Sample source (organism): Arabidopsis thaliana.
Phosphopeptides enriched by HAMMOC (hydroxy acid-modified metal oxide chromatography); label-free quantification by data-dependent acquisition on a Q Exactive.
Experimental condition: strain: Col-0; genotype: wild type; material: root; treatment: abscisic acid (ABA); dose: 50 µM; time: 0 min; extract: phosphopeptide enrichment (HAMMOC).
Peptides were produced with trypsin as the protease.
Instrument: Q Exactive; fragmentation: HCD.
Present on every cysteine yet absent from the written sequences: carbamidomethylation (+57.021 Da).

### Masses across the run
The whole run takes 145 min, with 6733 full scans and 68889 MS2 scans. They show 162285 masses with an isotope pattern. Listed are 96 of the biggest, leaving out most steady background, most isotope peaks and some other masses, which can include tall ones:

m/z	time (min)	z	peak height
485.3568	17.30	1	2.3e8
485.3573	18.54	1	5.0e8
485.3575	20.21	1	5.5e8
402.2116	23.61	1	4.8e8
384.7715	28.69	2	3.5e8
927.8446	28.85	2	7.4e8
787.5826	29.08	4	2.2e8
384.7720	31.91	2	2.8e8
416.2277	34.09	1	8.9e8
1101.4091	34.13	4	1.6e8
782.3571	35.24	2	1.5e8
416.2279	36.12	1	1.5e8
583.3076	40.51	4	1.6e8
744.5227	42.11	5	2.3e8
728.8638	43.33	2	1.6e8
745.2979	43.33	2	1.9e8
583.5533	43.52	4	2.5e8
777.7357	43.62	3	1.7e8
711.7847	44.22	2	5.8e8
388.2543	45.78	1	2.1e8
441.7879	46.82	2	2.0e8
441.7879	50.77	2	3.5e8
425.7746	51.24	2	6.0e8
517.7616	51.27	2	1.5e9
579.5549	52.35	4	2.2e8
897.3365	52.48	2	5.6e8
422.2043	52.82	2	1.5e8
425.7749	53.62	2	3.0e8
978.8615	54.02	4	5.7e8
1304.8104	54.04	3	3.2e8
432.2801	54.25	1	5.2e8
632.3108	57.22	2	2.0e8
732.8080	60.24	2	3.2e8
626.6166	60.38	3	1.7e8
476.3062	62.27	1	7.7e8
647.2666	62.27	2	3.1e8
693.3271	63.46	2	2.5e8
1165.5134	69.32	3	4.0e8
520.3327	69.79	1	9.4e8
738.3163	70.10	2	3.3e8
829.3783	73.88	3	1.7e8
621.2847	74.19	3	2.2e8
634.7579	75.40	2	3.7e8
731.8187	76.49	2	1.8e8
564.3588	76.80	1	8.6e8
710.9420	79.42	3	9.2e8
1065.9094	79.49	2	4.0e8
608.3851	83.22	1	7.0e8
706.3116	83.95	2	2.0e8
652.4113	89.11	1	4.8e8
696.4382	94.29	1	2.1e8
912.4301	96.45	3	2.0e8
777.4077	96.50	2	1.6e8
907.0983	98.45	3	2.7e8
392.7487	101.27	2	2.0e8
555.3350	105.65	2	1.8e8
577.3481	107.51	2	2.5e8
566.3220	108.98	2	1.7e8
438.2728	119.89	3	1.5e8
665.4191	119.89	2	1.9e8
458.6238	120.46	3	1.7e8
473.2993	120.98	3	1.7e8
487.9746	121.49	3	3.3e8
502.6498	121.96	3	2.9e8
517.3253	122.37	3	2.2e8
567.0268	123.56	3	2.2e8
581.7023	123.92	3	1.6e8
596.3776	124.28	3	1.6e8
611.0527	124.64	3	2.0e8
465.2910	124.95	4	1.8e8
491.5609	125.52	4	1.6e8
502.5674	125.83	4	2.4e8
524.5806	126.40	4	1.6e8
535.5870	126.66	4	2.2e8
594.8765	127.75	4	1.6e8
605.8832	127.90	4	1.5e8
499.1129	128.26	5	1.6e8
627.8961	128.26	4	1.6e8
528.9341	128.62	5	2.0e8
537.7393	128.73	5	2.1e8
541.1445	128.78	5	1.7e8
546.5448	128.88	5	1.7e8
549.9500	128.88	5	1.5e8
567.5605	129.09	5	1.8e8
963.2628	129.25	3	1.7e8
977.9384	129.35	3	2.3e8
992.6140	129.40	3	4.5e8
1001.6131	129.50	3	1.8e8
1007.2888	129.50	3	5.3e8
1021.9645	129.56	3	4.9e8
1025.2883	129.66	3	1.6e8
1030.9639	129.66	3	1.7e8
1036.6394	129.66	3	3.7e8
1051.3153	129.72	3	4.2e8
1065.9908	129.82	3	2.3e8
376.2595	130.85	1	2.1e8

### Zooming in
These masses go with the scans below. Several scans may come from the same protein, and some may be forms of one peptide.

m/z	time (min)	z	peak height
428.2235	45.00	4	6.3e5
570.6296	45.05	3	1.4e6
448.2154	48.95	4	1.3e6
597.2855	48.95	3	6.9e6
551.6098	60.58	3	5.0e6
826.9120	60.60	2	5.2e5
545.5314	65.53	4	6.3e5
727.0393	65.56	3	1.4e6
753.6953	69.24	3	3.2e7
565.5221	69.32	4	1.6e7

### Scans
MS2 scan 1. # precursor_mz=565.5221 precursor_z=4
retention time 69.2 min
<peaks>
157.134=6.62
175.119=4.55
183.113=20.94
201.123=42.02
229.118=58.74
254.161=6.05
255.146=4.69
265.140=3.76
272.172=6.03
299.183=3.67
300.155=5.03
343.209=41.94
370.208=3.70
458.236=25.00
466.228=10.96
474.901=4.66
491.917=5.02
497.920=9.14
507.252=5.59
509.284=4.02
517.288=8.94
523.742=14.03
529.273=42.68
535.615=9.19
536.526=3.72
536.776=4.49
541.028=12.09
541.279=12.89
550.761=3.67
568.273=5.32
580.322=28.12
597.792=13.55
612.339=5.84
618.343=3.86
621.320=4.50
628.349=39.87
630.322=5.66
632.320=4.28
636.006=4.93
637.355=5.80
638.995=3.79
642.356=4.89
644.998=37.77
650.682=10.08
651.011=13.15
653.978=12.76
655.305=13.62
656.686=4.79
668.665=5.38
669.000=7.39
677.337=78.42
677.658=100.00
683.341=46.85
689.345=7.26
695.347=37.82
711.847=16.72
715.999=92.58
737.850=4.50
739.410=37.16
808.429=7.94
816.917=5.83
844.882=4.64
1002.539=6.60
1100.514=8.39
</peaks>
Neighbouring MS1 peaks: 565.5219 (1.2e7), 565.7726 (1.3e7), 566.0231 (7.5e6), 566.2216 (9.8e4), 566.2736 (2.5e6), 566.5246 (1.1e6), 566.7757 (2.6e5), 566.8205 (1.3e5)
Possible identities:
  LDAARPTT(+79.97)PRPPS(+79.97)PLADAPR (good)
  LDAARPT(+79.97)TPRPPS(+79.97)PLADAPR (speculative)
Source protein: Protein IQ-DOMAIN 14 (IQD14, Q8LPG9)
Explained peaks under the best match:
<peaks>
157.134=6.62 "?"
175.119=4.55 "y1"
183.113=20.94 "?"
201.123=42.02 "a2"
229.118=58.74 "b2"
254.161=6.05 "y2-H2O"
255.146=4.69 "y2-NH3"
265.140=3.76 "y5++"
272.172=6.03 "y2"
299.183=3.67 "int(AAR)"
300.155=5.03 "b3"
343.209=41.94 "y3"
370.208=3.70 "y7++"
458.236=25.00 "y4"
466.228=10.96 "?"
474.901=4.66 "?"
491.917=5.02 "?"
497.920=9.14 "?"
507.252=5.59 "?"
509.284=4.02 "b5-H2O"
517.288=8.94 "?"
523.742=14.03 "?"
529.273=42.68 "y5"
535.615=9.19 "?"
536.526=3.72 "?"
536.776=4.49 "?"
541.028=12.09 "parent-H3PO4++++"
541.279=12.89 "parent-H3PO4++++ 13C"
550.761=3.67 "y10++"
568.273=5.32 "?"
580.322=28.12 "?"
597.792=13.55 "?"
612.339=5.84 "?"
618.343=3.86 "?"
621.320=4.50 "?"
628.349=39.87 "b12-H3PO4++"
630.322=5.66 "?"
632.320=4.28 "?"
636.006=4.93 "?"
637.355=5.80 "?"
638.995=3.79 "?"
642.356=4.89 "y6"
644.998=37.77 "?"
650.682=10.08 "?"
651.011=13.15 "?"
653.978=12.76 "y17+++"
655.305=13.62 "?"
656.686=4.79 "?"
668.665=5.38 "?"
669.000=7.39 "?"
677.337=78.42 "b12++"
677.658=100.00 "y18+++"
683.341=46.85 "?"
689.345=7.26 "?"
695.347=37.82 "?"
711.847=16.72 "b13-H3PO4++"
715.999=92.58 "y19+++"
737.850=4.50 "?"
739.410=37.16 "y7"
808.429=7.94 "b8-H3PO4"
816.917=5.83 "b15-H3PO4++"
844.882=4.64 "?"
1002.539=6.60 "y10-H3PO4"
1100.514=8.39 "y10"
</peaks>

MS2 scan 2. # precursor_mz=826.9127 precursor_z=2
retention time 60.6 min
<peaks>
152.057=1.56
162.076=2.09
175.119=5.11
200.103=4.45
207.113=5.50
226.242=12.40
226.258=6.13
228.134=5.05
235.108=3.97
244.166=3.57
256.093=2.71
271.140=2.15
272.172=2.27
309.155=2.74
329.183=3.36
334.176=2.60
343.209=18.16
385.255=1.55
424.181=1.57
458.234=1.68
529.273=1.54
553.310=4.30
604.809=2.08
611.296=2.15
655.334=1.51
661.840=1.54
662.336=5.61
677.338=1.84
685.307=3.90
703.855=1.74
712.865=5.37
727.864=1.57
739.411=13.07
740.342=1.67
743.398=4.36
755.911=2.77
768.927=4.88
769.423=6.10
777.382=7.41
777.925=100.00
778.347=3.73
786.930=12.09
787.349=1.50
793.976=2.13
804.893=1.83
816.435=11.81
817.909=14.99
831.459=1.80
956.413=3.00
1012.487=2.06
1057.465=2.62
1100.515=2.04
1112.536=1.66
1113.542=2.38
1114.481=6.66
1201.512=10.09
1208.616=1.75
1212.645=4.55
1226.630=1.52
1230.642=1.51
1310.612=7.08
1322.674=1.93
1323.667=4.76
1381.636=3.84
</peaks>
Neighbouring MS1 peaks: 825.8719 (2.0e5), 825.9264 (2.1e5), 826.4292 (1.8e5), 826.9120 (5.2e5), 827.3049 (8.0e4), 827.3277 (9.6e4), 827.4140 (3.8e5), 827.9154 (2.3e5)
Compared with scan 1, the neutral mass is about 606.25 Da lighter. The peaks in common include that scan's y1, y2, y3, y4, y5, y7 and y10.
Possible identities:
  PTTPRPPS(+79.97)PLADAPR (firm)
Source protein: Protein IQ-DOMAIN 14 (IQD14, Q8LPG9)
Explained peaks:
<peaks>
152.057=1.56 "?"
162.076=2.09 "?"
175.119=5.11 "y1"
200.103=4.45 "?"
207.113=5.50 "?"
226.242=12.40 "?"
226.258=6.13 "?"
228.134=5.05 "?"
235.108=3.97 "?"
244.166=3.57 "?"
256.093=2.71 "?"
271.140=2.15 "?"
272.172=2.27 "y2"
309.155=2.74 "?"
329.183=3.36 "?"
334.176=2.60 "?"
343.209=18.16 "y3"
385.255=1.55 "?"
424.181=1.57 "?"
458.234=1.68 "y4"
529.273=1.54 "y5"
553.310=4.30 "b5"
604.809=2.08 "?"
611.296=2.15 "?"
655.334=1.51 "?"
661.840=1.54 "?"
662.336=5.61 "?"
677.338=1.84 "y12++"
685.307=3.90 "?"
703.855=1.74 "?"
712.865=5.37 "?"
727.864=1.57 "y13++"
739.411=13.07 "y7"
740.342=1.67 "?"
743.398=4.36 "?"
755.911=2.77 "?"
768.927=4.88 "?"
769.423=6.10 "?"
777.382=7.41 "?"
777.925=100.00 "parent-H3PO4++"
778.347=3.73 "?"
786.930=12.09 "?"
787.349=1.50 "?"
793.976=2.13 "?"
804.893=1.83 "?"
816.435=11.81 "b8-H3PO4"
817.909=14.99 "parent-H2O++"
831.459=1.80 "?"
956.413=3.00 "?"
1012.487=2.06 "?"
1057.465=2.62 "?"
1100.515=2.04 "y10"
1112.536=1.66 "?"
1113.542=2.38 "?"
1114.481=6.66 "?"
1201.512=10.09 "?"
1208.616=1.75 "?"
1212.645=4.55 "b12-H3PO4"
1226.630=1.52 "?"
1230.642=1.51 "?"
1310.612=7.08 "b12"
1322.674=1.93 "?"
1323.667=4.76 "?"
1381.636=3.84 "?"
</peaks>

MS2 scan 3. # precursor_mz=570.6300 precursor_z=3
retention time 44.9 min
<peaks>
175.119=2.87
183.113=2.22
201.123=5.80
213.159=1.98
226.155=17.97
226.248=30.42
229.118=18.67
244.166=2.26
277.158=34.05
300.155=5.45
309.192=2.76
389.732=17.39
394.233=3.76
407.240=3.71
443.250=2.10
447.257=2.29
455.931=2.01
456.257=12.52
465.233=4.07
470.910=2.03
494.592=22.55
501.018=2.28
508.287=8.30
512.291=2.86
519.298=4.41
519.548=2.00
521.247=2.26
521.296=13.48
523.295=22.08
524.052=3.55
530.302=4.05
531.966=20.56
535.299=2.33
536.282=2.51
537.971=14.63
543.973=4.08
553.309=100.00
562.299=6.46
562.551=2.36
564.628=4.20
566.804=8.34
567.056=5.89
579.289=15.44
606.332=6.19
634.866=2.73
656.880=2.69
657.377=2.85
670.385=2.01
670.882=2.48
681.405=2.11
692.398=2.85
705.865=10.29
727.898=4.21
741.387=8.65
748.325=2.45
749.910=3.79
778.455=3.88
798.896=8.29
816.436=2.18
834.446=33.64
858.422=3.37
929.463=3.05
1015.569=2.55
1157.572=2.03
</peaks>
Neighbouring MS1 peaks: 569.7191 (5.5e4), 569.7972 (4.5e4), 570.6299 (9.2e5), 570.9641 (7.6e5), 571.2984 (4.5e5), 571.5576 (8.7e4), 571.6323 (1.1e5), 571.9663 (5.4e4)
Possible identities:
  LDAPRPTT(+79.97)PKPPSPR (fair)
  LDAPRPT(+79.97)TPKPPSPR (speculative)
Source protein: Protein IQ-DOMAIN 14 (IQD14, Q8LPG9)
Explained peaks under the best match:
<peaks>
175.119=2.87 "y1"
183.113=2.22 "?"
201.123=5.80 "a2"
213.159=1.98 "?"
226.155=17.97 "int(PK)"
226.248=30.42 "?"
229.118=18.67 "b2"
244.166=2.26 "?"
277.158=34.05 "b5++"
300.155=5.45 "b3"
309.192=2.76 "?"
389.732=17.39 "y7++"
394.233=3.76 "?"
407.240=3.71 "?"
443.250=2.10 "?"
447.257=2.29 "?"
455.931=2.01 "?"
456.257=12.52 "y4"
465.233=4.07 "?"
470.910=2.03 "y12+++"
494.592=22.55 "y13+++"
501.018=2.28 "?"
508.287=8.30 "?"
512.291=2.86 "?"
519.298=4.41 "?"
519.548=2.00 "?"
521.247=2.26 "?"
521.296=13.48 "?"
523.295=22.08 "?"
524.052=3.55 "?"
530.302=4.05 "b10-H3PO4++"
531.966=20.56 "?"
535.299=2.33 "b5-H2O"
536.282=2.51 "b5-NH3"
537.971=14.63 "parent-H3PO4+++"
543.973=4.08 "?"
553.309=100.00 "b5"
562.299=6.46 "?"
562.551=2.36 "?"
564.628=4.20 "parent-H2O+++"
566.804=8.34 "?"
567.056=5.89 "?"
579.289=15.44 "b10++"
606.332=6.19 "?"
634.866=2.73 "?"
656.880=2.69 "y12-H3PO4++"
657.377=2.85 "y12-H3PO4++ 13C"
670.385=2.01 "?"
670.882=2.48 "?"
681.405=2.11 "y6"
692.398=2.85 "y13-H3PO4++"
705.865=10.29 "y12++"
727.898=4.21 "?"
741.387=8.65 "y13++"
748.325=2.45 "?"
749.910=3.79 "y14-H3PO4++"
778.455=3.88 "y7"
798.896=8.29 "y14++"
816.436=2.18 "?"
834.446=33.64 "b8-H3PO4"
858.422=3.37 "?"
929.463=3.05 "?"
1015.569=2.55 "?"
1157.572=2.03 "b10"
</peaks>

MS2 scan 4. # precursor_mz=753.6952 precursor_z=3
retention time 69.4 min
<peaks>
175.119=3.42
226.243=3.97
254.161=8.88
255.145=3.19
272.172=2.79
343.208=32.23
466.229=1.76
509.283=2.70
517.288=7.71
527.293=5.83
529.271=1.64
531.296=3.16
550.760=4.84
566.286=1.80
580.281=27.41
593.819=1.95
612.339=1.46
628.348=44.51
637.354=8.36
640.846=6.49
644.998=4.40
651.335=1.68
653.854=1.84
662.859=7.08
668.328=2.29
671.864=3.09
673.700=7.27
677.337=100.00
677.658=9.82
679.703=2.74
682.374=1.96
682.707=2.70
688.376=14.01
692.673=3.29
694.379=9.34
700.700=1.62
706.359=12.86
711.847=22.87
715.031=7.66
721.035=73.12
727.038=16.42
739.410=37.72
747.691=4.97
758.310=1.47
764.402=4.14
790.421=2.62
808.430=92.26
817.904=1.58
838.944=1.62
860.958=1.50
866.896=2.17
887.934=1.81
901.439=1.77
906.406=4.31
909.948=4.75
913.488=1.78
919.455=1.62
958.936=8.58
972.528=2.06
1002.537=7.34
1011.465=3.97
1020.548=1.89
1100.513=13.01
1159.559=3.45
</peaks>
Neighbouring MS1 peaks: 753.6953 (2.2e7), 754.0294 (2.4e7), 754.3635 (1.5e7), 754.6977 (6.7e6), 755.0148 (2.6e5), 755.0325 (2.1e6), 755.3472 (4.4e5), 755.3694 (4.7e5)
The same neutral mass as scan 1, in a different charge state and at about the same time. Shared peaks include that scan's y1, y2, y3, y5, y7, y10, y10++ and y18+++.
Possible identities:
  LDAARPTT(+79.97)PRPPS(+79.97)PLADAPR (good)
Source protein: Protein IQ-DOMAIN 14 (IQD14, Q8LPG9)
Explained peaks:
<peaks>
175.119=3.42 "y1"
226.243=3.97 "?"
254.161=8.88 "y2-H2O"
255.145=3.19 "y2-NH3"
272.172=2.79 "y2"
343.208=32.23 "y3"
466.229=1.76 "?"
509.283=2.70 "b5-H2O"
517.288=7.71 "?"
527.293=5.83 "b5"
529.271=1.64 "y5"
531.296=3.16 "b10-H3PO4++"
550.760=4.84 "y10++"
566.286=1.80 "?"
580.281=27.41 "b10++"
593.819=1.95 "?"
612.339=1.46 "?"
628.348=44.51 "b12-H3PO4++"
637.354=8.36 "?"
640.846=6.49 "?"
644.998=4.40 "?"
651.335=1.68 "?"
653.854=1.84 "?"
662.859=7.08 "?"
668.328=2.29 "b12-H2O++"
671.864=3.09 "?"
673.700=7.27 "?"
677.337=100.00 "b12++"
677.658=9.82 "y18+++"
679.703=2.74 "?"
682.374=1.96 "?"
682.707=2.70 "?"
688.376=14.01 "?"
692.673=3.29 "?"
694.379=9.34 "?"
700.700=1.62 "?"
706.359=12.86 "?"
711.847=22.87 "b13-H3PO4++"
715.031=7.66 "?"
721.035=73.12 "parent-H3PO4+++"
727.038=16.42 "?"
739.410=37.72 "y7"
747.691=4.97 "parent-H2O+++"
758.310=1.47 "?"
764.402=4.14 "?"
790.421=2.62 "?"
808.430=92.26 "b8-H3PO4"
817.904=1.58 "y15-H3PO4++"
838.944=1.62 "?"
860.958=1.50 "?"
866.896=2.17 "y15++"
887.934=1.81 "?"
901.439=1.77 "?"
906.406=4.31 "b8"
909.948=4.75 "b17-H3PO4++"
913.488=1.78 "?"
919.455=1.62 "?"
958.936=8.58 "b17++"
972.528=2.06 "?"
1002.537=7.34 "y10-H3PO4"
1011.465=3.97 "?"
1020.548=1.89 "?"
1100.513=13.01 "y10"
1159.559=3.45 "b10"
</peaks>

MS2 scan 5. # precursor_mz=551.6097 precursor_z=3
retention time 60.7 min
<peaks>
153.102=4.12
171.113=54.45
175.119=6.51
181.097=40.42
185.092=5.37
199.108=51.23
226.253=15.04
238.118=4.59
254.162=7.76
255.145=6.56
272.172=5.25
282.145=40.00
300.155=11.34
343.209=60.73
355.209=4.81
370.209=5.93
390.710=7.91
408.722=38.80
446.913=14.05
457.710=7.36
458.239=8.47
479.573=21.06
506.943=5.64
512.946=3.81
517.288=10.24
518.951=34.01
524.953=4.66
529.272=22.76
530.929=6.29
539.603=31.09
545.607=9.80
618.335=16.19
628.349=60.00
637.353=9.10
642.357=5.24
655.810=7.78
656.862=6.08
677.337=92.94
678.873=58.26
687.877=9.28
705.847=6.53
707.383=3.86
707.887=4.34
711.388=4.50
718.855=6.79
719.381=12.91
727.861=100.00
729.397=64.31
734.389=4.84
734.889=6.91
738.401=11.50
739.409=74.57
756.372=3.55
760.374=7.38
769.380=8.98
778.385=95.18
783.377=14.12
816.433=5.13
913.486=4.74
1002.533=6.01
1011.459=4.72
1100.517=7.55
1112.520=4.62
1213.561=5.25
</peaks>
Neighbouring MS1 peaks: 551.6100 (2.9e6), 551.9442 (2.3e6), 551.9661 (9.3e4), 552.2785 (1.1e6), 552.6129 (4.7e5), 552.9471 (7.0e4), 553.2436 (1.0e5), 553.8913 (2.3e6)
The same neutral mass as scan 2, in a different charge state and at about the same time. The peaks in common include that scan's y2, y3, y4, y5, y7, y10, y12++ and y13++.
Possible identities:
  PTTPRPPS(+79.97)PLADAPR (firm)
Source protein: Protein IQ-DOMAIN 14 (IQD14, Q8LPG9)
Explained peaks:
<peaks>
153.102=4.12 "?"
171.113=54.45 "a2"
175.119=6.51 "y1"
181.097=40.42 "b2-H2O"
185.092=5.37 "?"
199.108=51.23 "b2"
226.253=15.04 "?"
238.118=4.59 "?"
254.162=7.76 "y2-H2O"
255.145=6.56 "y2-NH3"
272.172=5.25 "y2"
282.145=40.00 "b3-H2O"
300.155=11.34 "b3"
343.209=60.73 "y3"
355.209=4.81 "int(TPR)"
370.209=5.93 "y7++"
390.710=7.91 "?"
408.722=38.80 "b8-H3PO4++"
446.913=14.05 "?"
457.710=7.36 "b8++"
458.239=8.47 "y4"
479.573=21.06 "?"
506.943=5.64 "?"
512.946=3.81 "?"
517.288=10.24 "?"
518.951=34.01 "parent-H3PO4+++"
524.953=4.66 "?"
529.272=22.76 "y5"
530.929=6.29 "?"
539.603=31.09 "?"
545.607=9.80 "parent-H2O+++"
618.335=16.19 "?"
628.349=60.00 "y12-H3PO4++"
637.353=9.10 "?"
642.357=5.24 "y6"
655.810=7.78 "b12++"
656.862=6.08 "?"
677.337=92.94 "y12++"
678.873=58.26 "y13-H3PO4++"
687.877=9.28 "?"
705.847=6.53 "?"
707.383=3.86 "?"
707.887=4.34 "?"
711.388=4.50 "?"
718.855=6.79 "y13-H2O++"
719.381=12.91 "?"
727.861=100.00 "y13++"
729.397=64.31 "b7-H2O"
734.389=4.84 "?"
734.889=6.91 "?"
738.401=11.50 "?"
739.409=74.57 "y7"
756.372=3.55 "?"
760.374=7.38 "?"
769.380=8.98 "y14-H2O++"
778.385=95.18 "y14++"
783.377=14.12 "?"
816.433=5.13 "b8-H3PO4"
913.486=4.74 "b9-H3PO4"
1002.533=6.01 "y10-H3PO4"
1011.459=4.72 "b9"
1100.517=7.55 "y10"
1112.520=4.62 "?"
1213.561=5.25 "?"
</peaks>

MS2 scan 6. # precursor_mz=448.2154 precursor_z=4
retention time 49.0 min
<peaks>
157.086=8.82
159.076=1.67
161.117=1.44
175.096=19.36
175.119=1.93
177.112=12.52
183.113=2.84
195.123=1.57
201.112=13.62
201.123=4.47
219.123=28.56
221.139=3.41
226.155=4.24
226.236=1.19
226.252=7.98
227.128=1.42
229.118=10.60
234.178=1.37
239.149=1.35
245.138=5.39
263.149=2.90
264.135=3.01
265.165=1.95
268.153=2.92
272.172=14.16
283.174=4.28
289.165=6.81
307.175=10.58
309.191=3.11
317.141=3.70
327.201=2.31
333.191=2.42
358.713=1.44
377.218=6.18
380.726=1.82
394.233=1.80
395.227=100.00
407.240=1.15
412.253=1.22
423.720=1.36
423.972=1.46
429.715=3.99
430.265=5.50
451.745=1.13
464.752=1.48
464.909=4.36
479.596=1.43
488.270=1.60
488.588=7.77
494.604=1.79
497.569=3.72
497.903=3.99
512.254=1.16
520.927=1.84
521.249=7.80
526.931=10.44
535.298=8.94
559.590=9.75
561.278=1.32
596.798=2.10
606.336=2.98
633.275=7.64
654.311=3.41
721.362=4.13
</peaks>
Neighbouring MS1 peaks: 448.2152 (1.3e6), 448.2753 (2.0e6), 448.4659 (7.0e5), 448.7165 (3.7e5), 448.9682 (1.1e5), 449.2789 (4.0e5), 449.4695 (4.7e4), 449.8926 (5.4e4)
Possible identities:
  LDAPRPTT(+79.97)PKPPS(+79.97)PR (good)
  LDAPRPT(+79.97)TPKPPS(+79.97)PR (speculative)
Source protein: Protein IQ-DOMAIN 14 (IQD14, Q8LPG9)
Explained peaks under the best match:
<peaks>
157.086=8.82 "?"
159.076=1.67 "?"
161.117=1.44 "?"
175.096=19.36 "?"
175.119=1.93 "y1"
177.112=12.52 "?"
183.113=2.84 "?"
195.123=1.57 "?"
201.112=13.62 "?"
201.123=4.47 "a2"
219.123=28.56 "?"
221.139=3.41 "?"
226.155=4.24 "?"
226.236=1.19 "?"
226.252=7.98 "?"
227.128=1.42 "?"
229.118=10.60 "b2"
234.178=1.37 "?"
239.149=1.35 "?"
245.138=5.39 "?"
263.149=2.90 "?"
264.135=3.01 "?"
265.165=1.95 "?"
268.153=2.92 "b5-H2O++"
272.172=14.16 "y2"
283.174=4.28 "?"
289.165=6.81 "?"
307.175=10.58 "?"
309.191=3.11 "?"
317.141=3.70 "y5++"
327.201=2.31 "?"
333.191=2.42 "?"
358.713=1.44 "?"
377.218=6.18 "?"
380.726=1.82 "y7-H3PO4++"
394.233=1.80 "?"
395.227=100.00 "?"
407.240=1.15 "?"
412.253=1.22 "?"
423.720=1.36 "parent-H3PO4++++"
423.972=1.46 "parent-H3PO4++++ 13C"
429.715=3.99 "y7++"
430.265=5.50 "?"
451.745=1.13 "?"
464.752=1.48 "?"
464.909=4.36 "?"
479.596=1.43 "?"
488.270=1.60 "?"
488.588=7.77 "?"
494.604=1.79 "?"
497.569=3.72 "y12+++"
497.903=3.99 "y12+++ 13C"
512.254=1.16 "?"
520.927=1.84 "?"
521.249=7.80 "y13+++"
526.931=10.44 "?"
535.298=8.94 "b5-H2O"
559.590=9.75 "y14+++"
561.278=1.32 "?"
596.798=2.10 "?"
606.336=2.98 "?"
633.275=7.64 "y5"
654.311=3.41 "?"
721.362=4.13 "?"
</peaks>

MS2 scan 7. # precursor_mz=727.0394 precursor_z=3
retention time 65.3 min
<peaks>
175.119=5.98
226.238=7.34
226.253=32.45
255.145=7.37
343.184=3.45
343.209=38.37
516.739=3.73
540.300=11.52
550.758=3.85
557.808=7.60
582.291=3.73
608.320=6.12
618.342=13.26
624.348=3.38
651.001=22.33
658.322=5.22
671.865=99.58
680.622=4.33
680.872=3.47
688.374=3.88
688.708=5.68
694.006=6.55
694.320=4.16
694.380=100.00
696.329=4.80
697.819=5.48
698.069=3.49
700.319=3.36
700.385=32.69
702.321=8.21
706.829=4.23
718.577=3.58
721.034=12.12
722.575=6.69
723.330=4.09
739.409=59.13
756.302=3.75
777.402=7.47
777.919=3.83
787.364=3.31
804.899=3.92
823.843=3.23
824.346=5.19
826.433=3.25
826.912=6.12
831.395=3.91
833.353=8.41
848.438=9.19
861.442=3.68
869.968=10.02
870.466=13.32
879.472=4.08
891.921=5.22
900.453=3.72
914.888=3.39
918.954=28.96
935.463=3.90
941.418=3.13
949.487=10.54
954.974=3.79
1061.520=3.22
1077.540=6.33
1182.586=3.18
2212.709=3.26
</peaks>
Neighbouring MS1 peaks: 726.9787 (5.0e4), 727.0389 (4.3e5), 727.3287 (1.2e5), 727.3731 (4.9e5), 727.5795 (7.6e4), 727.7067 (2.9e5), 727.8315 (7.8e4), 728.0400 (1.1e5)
Relative to scan 1, this peptide measures about 79.96 Da lighter. The peaks in common include scan 1's y1, y3, y7 and y10++. Moved by the same mass, divided by the ion's charge: that scan's y18+++ to 651.001.
Possible identities:
  LDAARPTTPRPPS(+79.97)PLADAPR (good)
Source protein: Protein IQ-DOMAIN 14 (IQD14, Q8LPG9)
Explained peaks:
<peaks>
175.119=5.98 "y1"
226.238=7.34 "?"
226.253=32.45 "?"
255.145=7.37 "y2-NH3"
343.184=3.45 "?"
343.209=38.37 "y3"
516.739=3.73 "?"
540.300=11.52 "b10++"
550.758=3.85 "y10++"
557.808=7.60 "?"
582.291=3.73 "?"
608.320=6.12 "?"
618.342=13.26 "?"
624.348=3.38 "b6"
651.001=22.33 "y18+++"
658.322=5.22 "?"
671.865=99.58 "b13-H3PO4++"
680.622=4.33 "?"
680.872=3.47 "?"
688.374=3.88 "?"
688.708=5.68 "?"
694.006=6.55 "?"
694.320=4.16 "?"
694.380=100.00 "parent-H3PO4+++"
696.329=4.80 "?"
697.819=5.48 "?"
698.069=3.49 "?"
700.319=3.36 "?"
700.385=32.69 "?"
702.321=8.21 "?"
706.829=4.23 "?"
718.577=3.58 "?"
721.034=12.12 "parent-H2O+++"
722.575=6.69 "?"
723.330=4.09 "?"
739.409=59.13 "y7"
756.302=3.75 "?"
777.402=7.47 "?"
777.919=3.83 "y15-H3PO4++"
787.364=3.31 "?"
804.899=3.92 "?"
823.843=3.23 "?"
824.346=5.19 "?"
826.433=3.25 "b8"
826.912=6.12 "y15++"
831.395=3.91 "?"
833.353=8.41 "?"
848.438=9.19 "?"
861.442=3.68 "b16++"
869.968=10.02 "b17-H3PO4++"
870.466=13.32 "b17-H3PO4++ 13C"
879.472=4.08 "?"
891.921=5.22 "?"
900.453=3.72 "?"
914.888=3.39 "?"
918.954=28.96 "b17++"
935.463=3.90 "?"
941.418=3.13 "?"
949.487=10.54 "?"
954.974=3.79 "?"
1061.520=3.22 "?"
1077.540=6.33 "?"
1182.586=3.18 "?"
2212.709=3.26 "?"
</peaks>

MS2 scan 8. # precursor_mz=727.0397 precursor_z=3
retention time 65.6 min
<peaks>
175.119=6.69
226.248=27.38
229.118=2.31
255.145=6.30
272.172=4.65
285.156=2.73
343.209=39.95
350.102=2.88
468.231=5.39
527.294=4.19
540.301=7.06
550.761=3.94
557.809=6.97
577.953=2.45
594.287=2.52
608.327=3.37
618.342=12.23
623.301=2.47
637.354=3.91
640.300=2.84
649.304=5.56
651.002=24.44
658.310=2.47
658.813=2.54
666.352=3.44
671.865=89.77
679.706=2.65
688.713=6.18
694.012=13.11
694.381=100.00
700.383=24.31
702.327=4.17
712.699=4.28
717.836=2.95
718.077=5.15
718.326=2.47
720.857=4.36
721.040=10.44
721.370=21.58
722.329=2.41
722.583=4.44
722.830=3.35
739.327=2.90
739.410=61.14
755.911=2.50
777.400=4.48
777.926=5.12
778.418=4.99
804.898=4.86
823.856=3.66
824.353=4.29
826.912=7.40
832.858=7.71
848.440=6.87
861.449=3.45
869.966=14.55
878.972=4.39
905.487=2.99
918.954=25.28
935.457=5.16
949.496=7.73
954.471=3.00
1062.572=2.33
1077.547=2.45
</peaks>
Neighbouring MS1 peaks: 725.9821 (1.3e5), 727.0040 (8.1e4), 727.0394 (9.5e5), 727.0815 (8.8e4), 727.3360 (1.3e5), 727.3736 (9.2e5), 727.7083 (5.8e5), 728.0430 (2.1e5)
The same precursor as scan 7 and at about the same time. Shared peaks include scan 7's b10++, b17++, y1, y3, y7, y10++, y15++ and y18+++.
Possible identities:
  LDAARPTTPRPPS(+79.97)PLADAPR (good)
Source protein: Protein IQ-DOMAIN 14 (IQD14, Q8LPG9)
Explained peaks:
<peaks>
175.119=6.69 "y1"
226.248=27.38 "?"
229.118=2.31 "b2"
255.145=6.30 "y2-NH3"
272.172=4.65 "y2"
285.156=2.73 "?"
343.209=39.95 "y3"
350.102=2.88 "?"
468.231=5.39 "?"
527.294=4.19 "b5"
540.301=7.06 "b10++"
550.761=3.94 "y10++"
557.809=6.97 "?"
577.953=2.45 "?"
594.287=2.52 "?"
608.327=3.37 "?"
618.342=12.23 "?"
623.301=2.47 "?"
637.354=3.91 "b12++"
640.300=2.84 "?"
649.304=5.56 "?"
651.002=24.44 "y18+++"
658.310=2.47 "?"
658.813=2.54 "?"
666.352=3.44 "?"
671.865=89.77 "b13-H3PO4++"
679.706=2.65 "?"
688.713=6.18 "?"
694.012=13.11 "?"
694.381=100.00 "parent-H3PO4+++"
700.383=24.31 "?"
702.327=4.17 "?"
712.699=4.28 "?"
717.836=2.95 "?"
718.077=5.15 "?"
718.326=2.47 "?"
720.857=4.36 "b13++"
721.040=10.44 "parent-H2O+++"
721.370=21.58 "parent-NH3+++"
722.329=2.41 "?"
722.583=4.44 "?"
722.830=3.35 "?"
739.327=2.90 "?"
739.410=61.14 "y7"
755.911=2.50 "?"
777.400=4.48 "?"
777.926=5.12 "y15-H3PO4++"
778.418=4.99 "?"
804.898=4.86 "?"
823.856=3.66 "?"
824.353=4.29 "?"
826.912=7.40 "y15++"
832.858=7.71 "?"
848.440=6.87 "?"
861.449=3.45 "?"
869.966=14.55 "b17-H3PO4++"
878.972=4.39 "?"
905.487=2.99 "b9-H2O"
918.954=25.28 "b17++"
935.457=5.16 "?"
949.496=7.73 "?"
954.471=3.00 "b18++"
1062.572=2.33 "b10-NH3"
1077.547=2.45 "?"
</peaks>

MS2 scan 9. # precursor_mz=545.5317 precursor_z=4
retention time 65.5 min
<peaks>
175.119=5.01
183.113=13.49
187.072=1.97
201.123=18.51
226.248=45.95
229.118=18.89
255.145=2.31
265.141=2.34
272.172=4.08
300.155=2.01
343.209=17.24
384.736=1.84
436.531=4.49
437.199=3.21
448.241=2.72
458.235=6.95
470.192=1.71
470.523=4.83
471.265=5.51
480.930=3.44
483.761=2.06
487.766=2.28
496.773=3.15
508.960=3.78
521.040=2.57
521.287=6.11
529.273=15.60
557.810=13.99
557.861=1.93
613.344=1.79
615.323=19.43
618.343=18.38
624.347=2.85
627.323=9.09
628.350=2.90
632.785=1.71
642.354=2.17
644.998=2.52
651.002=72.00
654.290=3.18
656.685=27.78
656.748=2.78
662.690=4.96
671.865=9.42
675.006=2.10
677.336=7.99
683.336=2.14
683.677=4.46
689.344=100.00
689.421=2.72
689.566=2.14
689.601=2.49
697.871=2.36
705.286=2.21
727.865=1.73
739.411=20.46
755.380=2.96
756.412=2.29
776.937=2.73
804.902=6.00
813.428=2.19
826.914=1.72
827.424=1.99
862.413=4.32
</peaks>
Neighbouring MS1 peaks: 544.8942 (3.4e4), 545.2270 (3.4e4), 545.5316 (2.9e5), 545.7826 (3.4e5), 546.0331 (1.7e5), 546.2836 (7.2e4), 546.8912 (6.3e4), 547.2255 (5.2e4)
The same neutral mass as scan 8, in a different charge state and at about the same time. Recurring here: scan 8's b2, y1, y2, y3, y7, y15++ and y18+++.
Possible identities:
  LDAARPTTPRPPS(+79.97)PLADAPR (fair)
  LDAARPTT(+79.97)PRPPSPLADAPR (speculative)
Source protein: Protein IQ-DOMAIN 14 (IQD14, Q8LPG9)
Explained peaks under the best match:
<peaks>
175.119=5.01 "y1"
183.113=13.49 "?"
187.072=1.97 "int(DA)"
201.123=18.51 "a2"
226.248=45.95 "?"
229.118=18.89 "b2"
255.145=2.31 "y2-NH3"
265.141=2.34 "y5++"
272.172=4.08 "y2"
300.155=2.01 "b3"
343.209=17.24 "y3"
384.736=1.84 "?"
436.531=4.49 "?"
437.199=3.21 "?"
448.241=2.72 "?"
458.235=6.95 "y4"
470.192=1.71 "?"
470.523=4.83 "?"
471.265=5.51 "?"
480.930=3.44 "?"
483.761=2.06 "?"
487.766=2.28 "?"
496.773=3.15 "?"
508.960=3.78 "?"
521.040=2.57 "parent-H3PO4++++"
521.287=6.11 "parent-H3PO4++++ 13C"
529.273=15.60 "y5"
557.810=13.99 "?"
557.861=1.93 "?"
613.344=1.79 "?"
615.323=19.43 "?"
618.343=18.38 "?"
624.347=2.85 "b6"
627.323=9.09 "y17+++"
628.350=2.90 "b12-H2O++"
632.785=1.71 "?"
642.354=2.17 "y6"
644.998=2.52 "?"
651.002=72.00 "y18+++"
654.290=3.18 "?"
656.685=27.78 "?"
656.748=2.78 "?"
662.690=4.96 "?"
671.865=9.42 "b13-H3PO4++"
675.006=2.10 "?"
677.336=7.99 "y12++"
683.336=2.14 "?"
683.677=4.46 "?"
689.344=100.00 "y19+++"
689.421=2.72 "?"
689.566=2.14 "?"
689.601=2.49 "?"
697.871=2.36 "?"
705.286=2.21 "?"
727.865=1.73 "y13++"
739.411=20.46 "y7"
755.380=2.96 "?"
756.412=2.29 "?"
776.937=2.73 "b15-H3PO4++"
804.902=6.00 "?"
813.428=2.19 "?"
826.914=1.72 "y15++"
827.424=1.99 "y15++ 13C"
862.413=4.32 "?"
</peaks>

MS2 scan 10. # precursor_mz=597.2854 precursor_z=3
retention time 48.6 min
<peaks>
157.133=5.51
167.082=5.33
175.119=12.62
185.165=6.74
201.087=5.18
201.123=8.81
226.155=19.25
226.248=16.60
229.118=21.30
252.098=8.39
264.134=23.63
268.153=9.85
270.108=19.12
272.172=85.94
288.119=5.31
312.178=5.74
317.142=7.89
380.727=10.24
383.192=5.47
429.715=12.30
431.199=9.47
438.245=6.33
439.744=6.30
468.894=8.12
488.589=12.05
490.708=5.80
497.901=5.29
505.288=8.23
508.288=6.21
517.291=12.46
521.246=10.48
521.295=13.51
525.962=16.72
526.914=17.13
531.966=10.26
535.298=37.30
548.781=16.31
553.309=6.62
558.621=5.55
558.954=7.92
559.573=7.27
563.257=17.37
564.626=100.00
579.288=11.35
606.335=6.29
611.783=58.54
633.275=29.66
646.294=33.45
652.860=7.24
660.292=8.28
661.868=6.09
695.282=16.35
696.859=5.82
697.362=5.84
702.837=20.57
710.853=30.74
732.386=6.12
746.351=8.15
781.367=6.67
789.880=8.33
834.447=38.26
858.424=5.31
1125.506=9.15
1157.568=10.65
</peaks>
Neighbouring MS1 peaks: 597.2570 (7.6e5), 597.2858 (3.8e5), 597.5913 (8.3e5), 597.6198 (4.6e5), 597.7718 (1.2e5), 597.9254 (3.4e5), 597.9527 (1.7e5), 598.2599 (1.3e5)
The same neutral mass as scan 6, in a different charge state and at about the same time. Shared peaks include scan 6's b2, y1, y2, y5, y5++, y7++ and y13+++.
Possible identities:
  LDAPRPTT(+79.97)PKPPS(+79.97)PR (fair)
  LDAPRPT(+79.97)TPKPPS(+79.97)PR (speculative)
Source protein: Protein IQ-DOMAIN 14 (IQD14, Q8LPG9)
Explained peaks under the best match:
<peaks>
157.133=5.51 "?"
167.082=5.33 "?"
175.119=12.62 "y1"
185.165=6.74 "?"
201.087=5.18 "?"
201.123=8.81 "a2"
226.155=19.25 "int(PK)"
226.248=16.60 "?"
229.118=21.30 "b2"
252.098=8.39 "?"
264.134=23.63 "?"
268.153=9.85 "b5-H2O++"
270.108=19.12 "?"
272.172=85.94 "y2"
288.119=5.31 "?"
312.178=5.74 "?"
317.142=7.89 "y5++"
380.727=10.24 "y7-H3PO4++"
383.192=5.47 "?"
429.715=12.30 "y7++"
431.199=9.47 "?"
438.245=6.33 "y4-H3PO4"
439.744=6.30 "?"
468.894=8.12 "?"
488.589=12.05 "?"
490.708=5.80 "?"
497.901=5.29 "?"
505.288=8.23 "?"
508.288=6.21 "?"
517.291=12.46 "?"
521.246=10.48 "y13+++"
521.295=13.51 "?"
525.962=16.72 "?"
526.914=17.13 "?"
531.966=10.26 "?"
535.298=37.30 "b5-H2O"
548.781=16.31 "?"
553.309=6.62 "b5"
558.621=5.55 "?"
558.954=7.92 "?"
559.573=7.27 "?"
563.257=17.37 "?"
564.626=100.00 "parent-H3PO4+++"
579.288=11.35 "b10++"
606.335=6.29 "?"
611.783=58.54 "?"
633.275=29.66 "y5"
646.294=33.45 "?"
652.860=7.24 "?"
660.292=8.28 "?"
661.868=6.09 "?"
695.282=16.35 "?"
696.859=5.82 "y12-H3PO4++"
697.362=5.84 "y12-H3PO4++ 13C"
702.837=20.57 "?"
710.853=30.74 "b13-H3PO4++"
732.386=6.12 "y13-H3PO4++"
746.351=8.15 "?"
781.367=6.67 "y13++"
789.880=8.33 "?"
834.447=38.26 "b8-H3PO4"
858.424=5.31 "y7"
1125.506=9.15 "?"
1157.568=10.65 "b10"
</peaks>

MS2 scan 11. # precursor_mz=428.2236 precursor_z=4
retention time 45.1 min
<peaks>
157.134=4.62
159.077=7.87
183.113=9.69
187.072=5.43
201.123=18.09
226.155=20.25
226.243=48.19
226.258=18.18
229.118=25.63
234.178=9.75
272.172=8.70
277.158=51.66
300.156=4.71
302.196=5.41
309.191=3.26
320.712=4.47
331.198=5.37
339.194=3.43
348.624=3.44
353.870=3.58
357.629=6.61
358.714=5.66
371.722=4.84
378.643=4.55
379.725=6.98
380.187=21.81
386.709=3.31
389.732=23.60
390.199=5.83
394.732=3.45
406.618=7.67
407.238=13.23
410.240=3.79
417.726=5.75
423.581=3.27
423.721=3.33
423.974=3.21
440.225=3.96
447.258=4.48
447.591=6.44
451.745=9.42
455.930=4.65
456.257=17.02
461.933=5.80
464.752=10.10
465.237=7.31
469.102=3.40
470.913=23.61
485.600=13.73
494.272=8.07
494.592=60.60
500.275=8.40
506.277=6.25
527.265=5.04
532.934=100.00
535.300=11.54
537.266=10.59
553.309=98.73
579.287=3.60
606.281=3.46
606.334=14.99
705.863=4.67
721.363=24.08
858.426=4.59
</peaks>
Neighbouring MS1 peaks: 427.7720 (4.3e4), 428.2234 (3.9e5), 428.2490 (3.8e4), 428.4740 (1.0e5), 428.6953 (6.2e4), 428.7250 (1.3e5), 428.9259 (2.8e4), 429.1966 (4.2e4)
Compared with scan 6, this peptide measures about 79.97 Da lighter. The peaks in common include scan 6's b2 and y2. Shifted by that mass, divided by the ion's charge: that scan's y7++ to 389.732, y12+++ to 470.913, y13+++ to 494.592, y14+++ to 532.934.
Possible identities:
  LDAPRPTT(+79.97)PKPPSPR (fair)
  LDAPRPT(+79.97)TPKPPSPR (speculative)
Source protein: Protein IQ-DOMAIN 14 (IQD14, Q8LPG9)
Explained peaks under the best match:
<peaks>
157.134=4.62 "?"
159.077=7.87 "int(DA-CO)"
183.113=9.69 "?"
187.072=5.43 "int(DA)"
201.123=18.09 "a2"
226.155=20.25 "int(PK)"
226.243=48.19 "?"
226.258=18.18 "?"
229.118=25.63 "b2"
234.178=9.75 "?"
272.172=8.70 "y2"
277.158=51.66 "b5++"
300.156=4.71 "b3"
302.196=5.41 "?"
309.191=3.26 "?"
320.712=4.47 "?"
331.198=5.37 "?"
339.194=3.43 "?"
348.624=3.44 "?"
353.870=3.58 "?"
357.629=6.61 "?"
358.714=5.66 "?"
371.722=4.84 "?"
378.643=4.55 "?"
379.725=6.98 "?"
380.187=21.81 "?"
386.709=3.31 "?"
389.732=23.60 "y7++"
390.199=5.83 "?"
394.732=3.45 "?"
406.618=7.67 "?"
407.238=13.23 "?"
410.240=3.79 "int(KPPS)"
417.726=5.75 "b8-H3PO4++"
423.581=3.27 "?"
423.721=3.33 "parent-H2O++++"
423.974=3.21 "parent-H2O++++ 13C"
440.225=3.96 "int(DAPR)"
447.258=4.48 "?"
447.591=6.44 "?"
451.745=9.42 "?"
455.930=4.65 "?"
456.257=17.02 "y4"
461.933=5.80 "?"
464.752=10.10 "?"
465.237=7.31 "?"
469.102=3.40 "?"
470.913=23.61 "y12+++"
485.600=13.73 "?"
494.272=8.07 "?"
494.592=60.60 "y13+++"
500.275=8.40 "?"
506.277=6.25 "?"
527.265=5.04 "?"
532.934=100.00 "y14+++"
535.300=11.54 "b5-H2O"
537.266=10.59 "?"
553.309=98.73 "b5"
579.287=3.60 "b10++"
606.281=3.46 "?"
606.334=14.99 "?"
705.863=4.67 "y12++"
721.363=24.08 "?"
858.426=4.59 "?"
</peaks>

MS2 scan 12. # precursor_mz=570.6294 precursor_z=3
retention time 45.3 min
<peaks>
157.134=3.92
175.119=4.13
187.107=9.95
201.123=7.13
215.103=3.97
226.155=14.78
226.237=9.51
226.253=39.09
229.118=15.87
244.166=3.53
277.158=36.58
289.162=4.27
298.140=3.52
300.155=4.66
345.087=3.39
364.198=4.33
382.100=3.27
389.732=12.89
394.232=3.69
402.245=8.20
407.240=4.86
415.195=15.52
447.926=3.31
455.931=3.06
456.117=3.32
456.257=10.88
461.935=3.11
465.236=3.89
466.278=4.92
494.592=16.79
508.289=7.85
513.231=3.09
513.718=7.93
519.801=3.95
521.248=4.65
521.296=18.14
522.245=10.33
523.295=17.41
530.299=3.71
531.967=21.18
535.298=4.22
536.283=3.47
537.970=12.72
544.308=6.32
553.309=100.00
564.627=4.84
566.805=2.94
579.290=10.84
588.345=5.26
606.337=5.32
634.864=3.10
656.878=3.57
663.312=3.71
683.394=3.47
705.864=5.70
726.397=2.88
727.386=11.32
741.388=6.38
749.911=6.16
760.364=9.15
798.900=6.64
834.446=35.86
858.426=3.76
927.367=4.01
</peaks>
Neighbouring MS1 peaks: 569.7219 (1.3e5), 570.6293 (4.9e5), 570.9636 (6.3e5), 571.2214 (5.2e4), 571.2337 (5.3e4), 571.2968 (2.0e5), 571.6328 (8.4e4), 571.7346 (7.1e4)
Relative to scan 6, the neutral mass is about 79.97 Da lighter. Recurring here: that scan's b2 and y1. Shifted by that mass, divided by the ion's charge: scan 6's y7++ to 389.732, y13+++ to 494.592.
Possible identities:
  LDAPRPTT(+79.97)PKPPSPR (fair)
  LDAPRPT(+79.97)TPKPPSPR (speculative)
Source protein: Protein IQ-DOMAIN 14 (IQD14, Q8LPG9)
Explained peaks under the best match:
<peaks>
157.134=3.92 "?"
175.119=4.13 "y1"
187.107=9.95 "?"
201.123=7.13 "a2"
215.103=3.97 "?"
226.155=14.78 "int(PK)"
226.237=9.51 "?"
226.253=39.09 "?"
229.118=15.87 "b2"
244.166=3.53 "?"
277.158=36.58 "b5++"
289.162=4.27 "?"
298.140=3.52 "?"
300.155=4.66 "b3"
345.087=3.39 "?"
364.198=4.33 "?"
382.100=3.27 "?"
389.732=12.89 "y7++"
394.232=3.69 "?"
402.245=8.20 "?"
407.240=4.86 "?"
415.195=15.52 "?"
447.926=3.31 "?"
455.931=3.06 "?"
456.117=3.32 "?"
456.257=10.88 "y4"
461.935=3.11 "?"
465.236=3.89 "?"
466.278=4.92 "?"
494.592=16.79 "y13+++"
508.289=7.85 "?"
513.231=3.09 "?"
513.718=7.93 "?"
519.801=3.95 "?"
521.248=4.65 "?"
521.296=18.14 "?"
522.245=10.33 "y9-NH3++"
523.295=17.41 "?"
530.299=3.71 "b10-H3PO4++"
531.967=21.18 "?"
535.298=4.22 "b5-H2O"
536.283=3.47 "b5-NH3"
537.970=12.72 "parent-H3PO4+++"
544.308=6.32 "?"
553.309=100.00 "b5"
564.627=4.84 "parent-H2O+++"
566.805=2.94 "?"
579.290=10.84 "b10++"
588.345=5.26 "?"
606.337=5.32 "?"
634.864=3.10 "?"
656.878=3.57 "y12-H3PO4++"
663.312=3.71 "?"
683.394=3.47 "?"
705.864=5.70 "y12++"
726.397=2.88 "?"
727.386=11.32 "?"
741.388=6.38 "y13++"
749.911=6.16 "y14-H3PO4++"
760.364=9.15 "?"
798.900=6.64 "y14++"
834.446=35.86 "b8-H3PO4"
858.426=3.76 "?"
927.367=4.01 "?"
</peaks>

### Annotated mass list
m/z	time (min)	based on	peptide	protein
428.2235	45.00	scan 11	LDAPRPTT(+79.97)PKPPSPR (site uncertain)	IQD14
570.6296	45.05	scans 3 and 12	LDAPRPTT(+79.97)PKPPSPR (site uncertain)	IQD14
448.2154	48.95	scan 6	LDAPRPTT(+79.97)PKPPS(+79.97)PR (site uncertain)	IQD14
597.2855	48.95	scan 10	LDAPRPTT(+79.97)PKPPS(+79.97)PR (site uncertain)	IQD14
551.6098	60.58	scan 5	PTTPRPPS(+79.97)PLADAPR	IQD14
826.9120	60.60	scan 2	PTTPRPPS(+79.97)PLADAPR	IQD14
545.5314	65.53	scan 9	LDAARPTTPRPPS(+79.97)PLADAPR (site uncertain)	IQD14
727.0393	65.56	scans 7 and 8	LDAARPTTPRPPS(+79.97)PLADAPR	IQD14
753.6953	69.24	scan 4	LDAARPTT(+79.97)PRPPS(+79.97)PLADAPR	IQD14
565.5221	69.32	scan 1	LDAARPTT(+79.97)PRPPS(+79.97)PLADAPR (site uncertain)	IQD14

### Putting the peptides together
- Scans 1, 2, 3, 4, 5, 6, 7, 8, 9, 10, 11 and 12: 3 peptides of Protein IQ-DOMAIN 14 (IQD14, Q8LPG9). These scans cover residues 244-278 of its 668 residues.